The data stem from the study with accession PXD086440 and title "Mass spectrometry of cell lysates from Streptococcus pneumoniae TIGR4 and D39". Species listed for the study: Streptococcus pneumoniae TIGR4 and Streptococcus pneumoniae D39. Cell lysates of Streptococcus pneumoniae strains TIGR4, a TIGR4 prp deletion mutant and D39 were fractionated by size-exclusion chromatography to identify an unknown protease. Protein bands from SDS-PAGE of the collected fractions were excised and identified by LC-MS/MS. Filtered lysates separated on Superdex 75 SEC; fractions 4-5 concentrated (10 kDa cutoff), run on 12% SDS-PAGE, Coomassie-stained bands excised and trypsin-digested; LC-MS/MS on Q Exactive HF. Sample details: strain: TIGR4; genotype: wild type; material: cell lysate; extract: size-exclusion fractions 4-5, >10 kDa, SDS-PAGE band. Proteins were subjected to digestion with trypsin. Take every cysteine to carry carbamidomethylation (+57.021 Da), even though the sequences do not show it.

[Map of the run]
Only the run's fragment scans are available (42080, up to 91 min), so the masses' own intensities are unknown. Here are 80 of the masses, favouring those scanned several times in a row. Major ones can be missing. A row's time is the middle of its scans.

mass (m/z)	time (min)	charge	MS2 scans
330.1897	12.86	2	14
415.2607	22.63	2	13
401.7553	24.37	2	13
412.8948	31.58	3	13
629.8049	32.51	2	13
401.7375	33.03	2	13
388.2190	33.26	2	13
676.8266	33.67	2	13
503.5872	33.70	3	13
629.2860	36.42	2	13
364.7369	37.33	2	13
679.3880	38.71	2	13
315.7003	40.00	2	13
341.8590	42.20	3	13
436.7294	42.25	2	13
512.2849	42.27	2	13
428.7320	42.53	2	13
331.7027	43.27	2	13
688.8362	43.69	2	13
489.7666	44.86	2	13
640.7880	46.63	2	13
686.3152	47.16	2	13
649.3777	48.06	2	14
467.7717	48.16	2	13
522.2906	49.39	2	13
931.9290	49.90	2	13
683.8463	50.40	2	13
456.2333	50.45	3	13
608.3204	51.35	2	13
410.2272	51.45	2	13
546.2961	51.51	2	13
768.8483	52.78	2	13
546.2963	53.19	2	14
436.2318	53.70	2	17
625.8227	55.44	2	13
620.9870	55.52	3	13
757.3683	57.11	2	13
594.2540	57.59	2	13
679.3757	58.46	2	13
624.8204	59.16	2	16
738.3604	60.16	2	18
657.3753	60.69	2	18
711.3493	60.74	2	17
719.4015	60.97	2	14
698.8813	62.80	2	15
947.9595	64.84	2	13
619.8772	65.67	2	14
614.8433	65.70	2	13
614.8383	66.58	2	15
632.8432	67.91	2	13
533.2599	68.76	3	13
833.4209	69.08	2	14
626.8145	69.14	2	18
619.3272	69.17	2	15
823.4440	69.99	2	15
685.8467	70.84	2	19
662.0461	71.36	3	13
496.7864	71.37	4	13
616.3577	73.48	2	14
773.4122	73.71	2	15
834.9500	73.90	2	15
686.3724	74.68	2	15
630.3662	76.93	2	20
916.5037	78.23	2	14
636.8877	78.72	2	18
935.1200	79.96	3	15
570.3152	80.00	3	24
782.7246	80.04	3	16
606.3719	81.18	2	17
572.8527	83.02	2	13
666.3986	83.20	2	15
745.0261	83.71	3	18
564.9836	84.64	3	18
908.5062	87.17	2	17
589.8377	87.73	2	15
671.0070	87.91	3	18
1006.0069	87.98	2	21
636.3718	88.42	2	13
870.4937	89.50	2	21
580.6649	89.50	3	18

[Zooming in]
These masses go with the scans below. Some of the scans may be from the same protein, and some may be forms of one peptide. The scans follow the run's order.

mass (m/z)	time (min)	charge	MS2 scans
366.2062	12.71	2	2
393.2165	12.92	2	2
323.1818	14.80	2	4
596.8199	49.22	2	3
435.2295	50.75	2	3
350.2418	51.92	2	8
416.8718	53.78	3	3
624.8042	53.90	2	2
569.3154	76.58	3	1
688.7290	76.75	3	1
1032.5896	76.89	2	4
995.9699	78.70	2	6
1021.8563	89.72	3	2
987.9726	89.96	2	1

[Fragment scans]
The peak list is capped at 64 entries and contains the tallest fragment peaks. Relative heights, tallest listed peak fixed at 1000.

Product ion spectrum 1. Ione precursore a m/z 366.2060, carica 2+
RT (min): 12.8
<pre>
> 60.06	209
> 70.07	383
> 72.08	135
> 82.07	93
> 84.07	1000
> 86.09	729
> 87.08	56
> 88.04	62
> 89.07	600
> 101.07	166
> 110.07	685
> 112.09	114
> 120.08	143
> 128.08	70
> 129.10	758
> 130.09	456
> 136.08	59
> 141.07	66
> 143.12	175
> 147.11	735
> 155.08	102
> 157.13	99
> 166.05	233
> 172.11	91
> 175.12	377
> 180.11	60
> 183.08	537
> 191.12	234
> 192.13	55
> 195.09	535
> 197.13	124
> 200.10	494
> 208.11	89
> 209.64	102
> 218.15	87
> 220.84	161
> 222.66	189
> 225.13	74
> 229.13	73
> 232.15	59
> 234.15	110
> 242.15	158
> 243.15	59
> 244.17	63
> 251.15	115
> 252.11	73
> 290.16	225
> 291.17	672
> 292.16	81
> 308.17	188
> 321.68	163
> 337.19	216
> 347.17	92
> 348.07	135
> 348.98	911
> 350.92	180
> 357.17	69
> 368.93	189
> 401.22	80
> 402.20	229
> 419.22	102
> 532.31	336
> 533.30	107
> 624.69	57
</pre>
Peaks accounted for:
- y1 +K, 147.11
- y2 +S, 234.15
- y3 +G, 291.17
- y4 +Q, 419.22
- y5 +L, 532.31
- b2 +AQ, 200.10
- y1-H2O, 129.10
- y4-H2O, 401.22
- y4-NH3, 402.20
- y6-H2O++, 321.68
- a2, 172.11
- imm(L/I), 86.09
- imm(Q), 101.07
Putative peptide: AQLQGSK (99%)
Source protein: Large ribosomal subunit protein uL6 (rplF, Q04MM1)

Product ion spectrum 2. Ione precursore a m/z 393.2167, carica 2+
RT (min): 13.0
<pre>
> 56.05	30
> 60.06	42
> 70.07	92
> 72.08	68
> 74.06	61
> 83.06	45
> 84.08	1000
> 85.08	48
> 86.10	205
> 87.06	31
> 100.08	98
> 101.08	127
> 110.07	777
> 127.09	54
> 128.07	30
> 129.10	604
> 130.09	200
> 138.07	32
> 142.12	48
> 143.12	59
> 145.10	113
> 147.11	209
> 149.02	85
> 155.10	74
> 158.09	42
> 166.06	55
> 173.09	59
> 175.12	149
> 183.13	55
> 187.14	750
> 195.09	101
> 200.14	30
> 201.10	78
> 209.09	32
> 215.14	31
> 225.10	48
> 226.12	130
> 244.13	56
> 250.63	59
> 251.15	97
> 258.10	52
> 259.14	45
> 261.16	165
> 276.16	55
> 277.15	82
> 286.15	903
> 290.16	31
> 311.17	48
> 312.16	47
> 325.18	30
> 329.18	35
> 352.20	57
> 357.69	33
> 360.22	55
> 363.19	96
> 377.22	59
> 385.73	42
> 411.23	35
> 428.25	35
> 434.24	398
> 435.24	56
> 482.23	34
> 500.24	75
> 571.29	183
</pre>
Peaks accounted for:
- y1 +R, 175.12
- y2 +T, 276.16
- y3 +T, 377.22
- y4 +G, 434.24
- y5 +H, 571.29
- y5++, 286.15
- b2 +TI, 215.14
- b3 +H, 352.20
- y1-NH3, 158.09
- y2-NH3, 259.14
- y5-H2O++, 277.15
- a1, 74.06
- a2, 187.14
- int(HG), 195.09
- imm(L/I), 86.10
- imm(H), 110.07
Putative peptide: TIHGTTR (95%)
Source protein: Large ribosomal subunit protein uL6 (rplF, Q04MM1)

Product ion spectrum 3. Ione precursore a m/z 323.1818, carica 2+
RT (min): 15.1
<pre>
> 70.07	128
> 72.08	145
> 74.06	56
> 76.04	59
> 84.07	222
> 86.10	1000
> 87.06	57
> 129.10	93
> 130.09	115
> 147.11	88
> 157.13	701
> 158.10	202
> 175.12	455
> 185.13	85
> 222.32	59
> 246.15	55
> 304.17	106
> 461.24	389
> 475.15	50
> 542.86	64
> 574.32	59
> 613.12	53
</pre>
Peaks accounted for: no assignments
Putative peptide: no peptide assigned

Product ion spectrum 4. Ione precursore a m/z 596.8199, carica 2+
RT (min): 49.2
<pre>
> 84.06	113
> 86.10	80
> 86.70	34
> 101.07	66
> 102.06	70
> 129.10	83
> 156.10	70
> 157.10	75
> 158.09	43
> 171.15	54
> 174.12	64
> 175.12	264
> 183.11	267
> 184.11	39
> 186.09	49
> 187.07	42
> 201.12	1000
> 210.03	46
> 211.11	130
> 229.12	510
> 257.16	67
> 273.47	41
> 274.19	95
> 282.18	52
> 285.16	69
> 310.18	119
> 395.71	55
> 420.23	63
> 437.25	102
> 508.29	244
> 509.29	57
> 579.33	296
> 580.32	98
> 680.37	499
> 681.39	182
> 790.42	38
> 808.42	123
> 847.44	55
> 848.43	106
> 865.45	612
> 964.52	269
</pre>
Peaks accounted for:
- y1 +R, 175.12
- y2 +V, 274.19
- y3 +Y, 437.25
- y4 +A, 508.29
- y5 +A, 579.33
- y6 +T, 680.37
- y7 +Q, 808.42
- y8 +G, 865.45
- y9 +V, 964.52
- b2 +EV, 229.12
- y1-NH3, 158.09
- y2-NH3, 257.16
- y3-NH3, 420.23
- y7-H2O, 790.42
- y7-H2O++, 395.71
- y8-H2O, 847.44
- y8-NH3, 848.43
- b2-H2O, 211.11
- b3-H2O, 310.18
- a1, 102.06
- a2, 201.12
- int(VGQ), 285.16
- imm(Q), 101.07
Putative peptide: EVVGQTAAYVR (99%)
Source protein: Large ribosomal subunit protein uL6 (rplF, Q04MM1)

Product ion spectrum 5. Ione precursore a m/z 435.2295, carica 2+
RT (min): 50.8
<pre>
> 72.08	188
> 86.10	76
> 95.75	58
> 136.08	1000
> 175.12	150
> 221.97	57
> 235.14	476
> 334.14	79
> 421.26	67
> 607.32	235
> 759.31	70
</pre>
Peaks accounted for:
- y1 +R, 175.12
- y3 +FV, 421.26
- y5 +GE, 607.32
- a2, 235.14
- int(GEF), 334.14
- imm(V), 72.08
- imm(Y), 136.08
Putative peptide: YVGEFVR (95%)
Source protein: Large ribosomal subunit protein uL6 (rplF, Q04MM1)

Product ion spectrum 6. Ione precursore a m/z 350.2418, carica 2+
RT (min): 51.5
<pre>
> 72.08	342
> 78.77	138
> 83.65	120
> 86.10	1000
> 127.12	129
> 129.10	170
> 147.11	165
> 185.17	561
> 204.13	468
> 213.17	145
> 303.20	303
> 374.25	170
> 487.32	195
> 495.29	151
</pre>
Peaks accounted for:
- y1 +K, 147.11
- y2 +G, 204.13
- y3 +V, 303.20
- y4 +A, 374.25
- y5 +L, 487.32
- y1-H2O, 129.10
- a2, 185.17
- imm(V), 72.08
- imm(L/I), 86.10
Putative peptide: LVLAVGK (95%)
Source protein: Large ribosomal subunit protein uL6 (rplF, Q04MM1)

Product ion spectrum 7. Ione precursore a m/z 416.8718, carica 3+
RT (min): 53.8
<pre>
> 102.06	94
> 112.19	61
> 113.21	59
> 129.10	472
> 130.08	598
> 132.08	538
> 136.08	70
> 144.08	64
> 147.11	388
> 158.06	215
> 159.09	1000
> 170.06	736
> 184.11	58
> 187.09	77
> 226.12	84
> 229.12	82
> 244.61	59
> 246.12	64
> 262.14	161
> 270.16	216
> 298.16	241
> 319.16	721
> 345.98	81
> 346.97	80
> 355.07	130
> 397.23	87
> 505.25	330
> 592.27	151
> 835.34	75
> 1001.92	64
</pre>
Peaks accounted for:
- y1 +K, 147.11
- y2 +D, 262.14
- y3 +G, 319.16
- y4 +W, 505.25
- y5 +S, 592.27
- y1-H2O, 129.10
- y4-NH3++, 244.61
- b2-NH3, 298.16
- int(VE), 229.12
- imm(E), 102.06
- imm(W), 159.09
Putative peptide: WKVENSWGDK (99%)
Source protein: Aminopeptidase (pepC, A0A0H2ZR44)

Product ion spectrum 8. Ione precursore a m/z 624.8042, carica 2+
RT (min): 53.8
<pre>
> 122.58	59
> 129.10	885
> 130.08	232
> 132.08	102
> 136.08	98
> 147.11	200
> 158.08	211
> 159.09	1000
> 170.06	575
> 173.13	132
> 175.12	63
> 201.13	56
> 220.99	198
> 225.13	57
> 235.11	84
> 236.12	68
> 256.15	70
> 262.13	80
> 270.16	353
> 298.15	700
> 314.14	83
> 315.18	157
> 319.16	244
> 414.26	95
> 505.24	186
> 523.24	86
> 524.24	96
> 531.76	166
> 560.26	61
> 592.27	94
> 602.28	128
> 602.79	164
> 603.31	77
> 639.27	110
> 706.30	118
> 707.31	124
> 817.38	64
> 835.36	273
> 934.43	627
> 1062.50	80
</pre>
The same neutral mass as scan 7, at another charge and at about the same time. The peaks in common include that scan's y1, y2, y3, y4 and y5.
Peaks accounted for:
- y1 +K, 147.11
- y2 +D, 262.13
- y3 +G, 319.16
- y4 +W, 505.24
- y5 +S, 592.27
- y7 +EN, 835.36
- y8 +V, 934.43
- y9++ +K, 531.76
- b2 +WK, 315.18
- y1-H2O, 129.10
- y9-NH3++, 523.24
- b2-NH3, 298.15
- imm(W), 159.09
Putative peptide: WKVENSWGDK (99%)
Source protein: Aminopeptidase (pepC, A0A0H2ZR44)

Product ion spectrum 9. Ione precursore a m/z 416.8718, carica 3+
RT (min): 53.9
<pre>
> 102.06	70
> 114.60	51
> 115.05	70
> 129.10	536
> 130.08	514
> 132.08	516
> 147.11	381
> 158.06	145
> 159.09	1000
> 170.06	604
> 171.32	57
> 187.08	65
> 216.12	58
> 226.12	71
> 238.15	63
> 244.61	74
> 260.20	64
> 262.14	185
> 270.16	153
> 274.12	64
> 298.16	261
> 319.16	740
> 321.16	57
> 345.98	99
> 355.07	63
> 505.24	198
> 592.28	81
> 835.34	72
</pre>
Same precursor as scan 7 and at about the same time. Shared peaks include scan 7's y1, y2, y3, y4 and y5.
Peaks accounted for:
- y1 +K, 147.11
- y2 +D, 262.14
- y3 +G, 319.16
- y4 +W, 505.24
- y5 +S, 592.28
- y1-H2O, 129.10
- y4-NH3++, 244.61
- b2-NH3, 298.16
- int(SW), 274.12
- imm(E), 102.06
- imm(W), 159.09
Putative peptide: WKVENSWGDK (99%)
Source protein: Aminopeptidase (pepC, A0A0H2ZR44)

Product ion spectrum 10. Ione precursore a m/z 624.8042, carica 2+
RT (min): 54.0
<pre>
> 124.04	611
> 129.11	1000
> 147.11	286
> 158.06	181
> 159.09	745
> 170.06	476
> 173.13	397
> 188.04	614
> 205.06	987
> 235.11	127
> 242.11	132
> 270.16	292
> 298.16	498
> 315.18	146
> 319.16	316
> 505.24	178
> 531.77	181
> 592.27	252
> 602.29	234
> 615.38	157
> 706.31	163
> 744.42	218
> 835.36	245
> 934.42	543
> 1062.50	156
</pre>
Same precursor as scan 8 and at about the same time. Shared peaks include that scan's b2, y1, y3, y4, y5, y7, y8 and y9++.
Peaks accounted for:
- y1 +K, 147.11
- y3 +GD, 319.16
- y4 +W, 505.24
- y5 +S, 592.27
- y6 +N, 706.31
- y7 +E, 835.36
- y8 +V, 934.42
- y9++ +K, 531.77
- b2 +WK, 315.18
- b2-NH3, 298.16
- imm(W), 159.09
Putative peptide: WKVENSWGDK (99%)
Source protein: Aminopeptidase (pepC, A0A0H2ZR44)

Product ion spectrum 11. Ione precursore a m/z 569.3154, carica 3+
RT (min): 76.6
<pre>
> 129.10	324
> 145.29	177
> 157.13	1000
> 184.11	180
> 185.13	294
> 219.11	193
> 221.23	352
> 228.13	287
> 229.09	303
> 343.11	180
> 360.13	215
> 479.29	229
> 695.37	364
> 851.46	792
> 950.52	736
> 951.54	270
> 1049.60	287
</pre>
Peaks accounted for:
- y6, 695.37
- y8 +GV, 851.46
- y9 +V, 950.52
- y10 +V, 1049.60
- b2 +AL, 185.13
- y1-H2O, 129.10
- a2, 157.13
- int(LN), 228.13
- int(NN), 229.09
- int(NNM), 360.13
Putative peptide: ALLNNMVVGVSEGFKK (90%)
Source protein: Large ribosomal subunit protein uL6 (rplF, Q04MM1)

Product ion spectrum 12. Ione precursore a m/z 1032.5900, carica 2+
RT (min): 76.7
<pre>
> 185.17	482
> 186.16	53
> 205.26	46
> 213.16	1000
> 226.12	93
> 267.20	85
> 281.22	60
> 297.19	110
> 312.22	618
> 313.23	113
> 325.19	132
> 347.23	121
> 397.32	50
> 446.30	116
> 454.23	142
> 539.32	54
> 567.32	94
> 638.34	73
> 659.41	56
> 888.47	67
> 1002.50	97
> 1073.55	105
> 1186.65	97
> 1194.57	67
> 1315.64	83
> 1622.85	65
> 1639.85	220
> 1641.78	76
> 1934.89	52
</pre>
Peaks accounted for:
- y3 +TVK, 347.23
- y4 +V, 446.30
- y6 +NV, 659.41
- y8 +ND, 888.47
- y10 +AN, 1073.55
- y11 +L, 1186.65
- y16, 1639.85
- b2 +VI, 213.16
- y16-NH3, 1622.85
- a2, 185.17
- int(PAG), 226.12
- int(PAGV), 325.19
- int(PAGVE), 454.23
Putative peptide: VIVLPAGVELANNDNVVTVK (90%)
Source protein: Large ribosomal subunit protein uL6 (rplF, Q04MM1)

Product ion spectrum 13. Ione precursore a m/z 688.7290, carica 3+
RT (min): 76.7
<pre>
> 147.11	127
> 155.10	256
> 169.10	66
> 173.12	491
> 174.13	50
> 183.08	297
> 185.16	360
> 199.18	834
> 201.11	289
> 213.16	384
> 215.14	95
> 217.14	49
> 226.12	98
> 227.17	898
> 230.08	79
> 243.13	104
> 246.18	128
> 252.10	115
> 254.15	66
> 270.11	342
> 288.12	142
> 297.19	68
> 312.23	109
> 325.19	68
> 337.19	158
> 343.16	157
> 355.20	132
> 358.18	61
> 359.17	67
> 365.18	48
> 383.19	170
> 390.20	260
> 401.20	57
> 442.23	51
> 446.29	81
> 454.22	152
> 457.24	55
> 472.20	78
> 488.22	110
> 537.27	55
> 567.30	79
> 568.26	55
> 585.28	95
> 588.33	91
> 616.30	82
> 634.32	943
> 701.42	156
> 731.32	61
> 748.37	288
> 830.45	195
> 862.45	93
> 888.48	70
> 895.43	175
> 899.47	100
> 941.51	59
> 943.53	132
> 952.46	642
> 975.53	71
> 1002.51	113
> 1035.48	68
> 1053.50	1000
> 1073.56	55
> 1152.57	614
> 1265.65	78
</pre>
The same neutral mass as scan 12, at another charge and at about the same time. Shared peaks include scan 12's b2, y4, y8 and y10.
Peaks accounted for:
- y1 +K, 147.11
- y2 +V, 246.18
- y4 +VT, 446.29
- y8, 888.48
- y9 +N, 1002.51
- y10 +A, 1073.56
- y10++, 537.27
- b2 +VI, 213.16
- b3 +V, 312.23
- y4-NH3++, 215.14
- a2, 185.16
Putative peptide: VIVLPAGVELANNDNVVTVK (90%)
Source protein: Large ribosomal subunit protein uL6 (rplF, Q04MM1)

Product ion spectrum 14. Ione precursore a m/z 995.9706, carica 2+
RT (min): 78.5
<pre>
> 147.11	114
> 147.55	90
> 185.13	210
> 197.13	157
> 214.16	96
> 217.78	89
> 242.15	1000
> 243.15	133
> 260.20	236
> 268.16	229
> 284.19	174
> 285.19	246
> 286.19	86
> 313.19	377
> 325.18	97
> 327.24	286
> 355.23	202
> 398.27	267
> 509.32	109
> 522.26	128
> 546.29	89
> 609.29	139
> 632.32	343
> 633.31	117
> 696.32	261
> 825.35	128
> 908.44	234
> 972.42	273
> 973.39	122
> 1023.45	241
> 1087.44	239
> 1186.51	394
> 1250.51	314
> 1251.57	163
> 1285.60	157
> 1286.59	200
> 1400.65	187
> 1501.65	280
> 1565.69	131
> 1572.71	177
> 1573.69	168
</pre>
Peaks accounted for:
- y1 +K, 147.11
- y2 +I, 260.20
- y4 +M[Oxidation]D, 522.26
- y5 +S, 609.29
- y6 +S, 696.32
- y7 +E, 825.35
- y8 +F, 972.42
- y9 +D, 1087.44
- y10 +Y, 1250.51
- y13 +TDV, 1565.69
- b3 +AGI, 242.15
- b4 +L, 355.23
- y6-CH4SO, 632.32
- y8-CH4SO, 908.44
- y9-CH4SO, 1023.45
- y10-CH4SO, 1186.51
- a3, 214.16
- a4, 327.24
- int(GIL), 284.19
Putative peptide: AGILATDVYDFESSM[Oxidation]DIK (99%)
Source protein: Aminopeptidase (pepC, A0A0H2ZR44)

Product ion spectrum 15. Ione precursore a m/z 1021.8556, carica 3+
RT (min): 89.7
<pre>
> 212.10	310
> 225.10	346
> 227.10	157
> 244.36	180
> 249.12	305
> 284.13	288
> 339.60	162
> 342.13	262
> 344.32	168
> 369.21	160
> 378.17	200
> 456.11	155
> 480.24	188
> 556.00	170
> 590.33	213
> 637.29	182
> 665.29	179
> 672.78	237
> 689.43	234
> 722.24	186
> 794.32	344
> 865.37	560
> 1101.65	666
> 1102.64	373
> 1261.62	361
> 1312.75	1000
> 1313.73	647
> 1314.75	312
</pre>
Peaks accounted for:
- y7, 689.43
- y11, 1101.65
- y13 +PN, 1312.75
- b2 +SH, 225.10
- b6, 665.29
- b7 +E, 794.32
- b8 +A, 865.37
- a6, 637.29
- int(PEG), 284.13
- int(TFE), 378.17
Putative peptide: SHPDEVEAPEGITFELPNPTTIVVSGISK (90%)
Source protein: Large ribosomal subunit protein uL6 (rplF, Q04MM1)

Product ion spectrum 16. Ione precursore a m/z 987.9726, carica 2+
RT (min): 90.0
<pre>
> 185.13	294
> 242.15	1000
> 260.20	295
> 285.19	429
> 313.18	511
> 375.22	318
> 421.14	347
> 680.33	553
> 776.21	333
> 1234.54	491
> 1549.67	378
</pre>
Relative to scan 14, this peptide measures about 16.00 Da lighter. The peaks in common include that scan's b3 and y2. Shifted by that mass: scan 14's y6 to 680.33, y10 to 1234.54, y13 to 1549.67.
Peaks accounted for:
- y2 +IK, 260.20
- y3 +D, 375.22
- y6 +SSM, 680.33
- y10, 1234.54
- y13 +TDV, 1549.67
- b3 +AGI, 242.15
- int(LA), 185.13
- int(SSMD), 421.14
Putative peptide: AGILATDVYDFESSMDIK (90%)
Source protein: Aminopeptidase (pepC, A0A0H2ZR44)

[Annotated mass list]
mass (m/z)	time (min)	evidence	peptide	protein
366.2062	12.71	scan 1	AQLQGSK	rplF
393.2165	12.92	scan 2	TIHGTTR	rplF
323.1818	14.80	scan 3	unlabelled	-
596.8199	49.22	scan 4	EVVGQTAAYVR	rplF
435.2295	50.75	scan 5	YVGEFVR	rplF
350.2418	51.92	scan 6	LVLAVGK	rplF
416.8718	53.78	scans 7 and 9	WKVENSWGDK	pepC
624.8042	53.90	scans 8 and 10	WKVENSWGDK	pepC
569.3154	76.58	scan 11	ALLNNMVVGVSEGFKK	rplF
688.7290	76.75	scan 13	VIVLPAGVELANNDNVVTVK	rplF
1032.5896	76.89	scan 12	VIVLPAGVELANNDNVVTVK	rplF
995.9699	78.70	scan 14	AGILATDVYDFESSM[Oxidation]DIK	pepC
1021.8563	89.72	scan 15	SHPDEVEAPEGITFELPNPTTIVVSGISK	rplF
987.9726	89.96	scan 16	AGILATDVYDFESSMDIK	pepC

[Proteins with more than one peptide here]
- Scans 1, 2, 4, 5, 6, 11, 12, 13 and 15: 8 peptides of Large ribosomal subunit protein uL6 (rplF, Q04MM1). These scans cover residues 8-27, 63-85, 96-149 and 164-170 of its 178 residues.
- Scans 7, 8, 9, 10, 14 and 16: 2 peptides of Aminopeptidase (pepC, A0A0H2ZR44). These scans cover residues 328-345 and 381-390 of its 444 residues.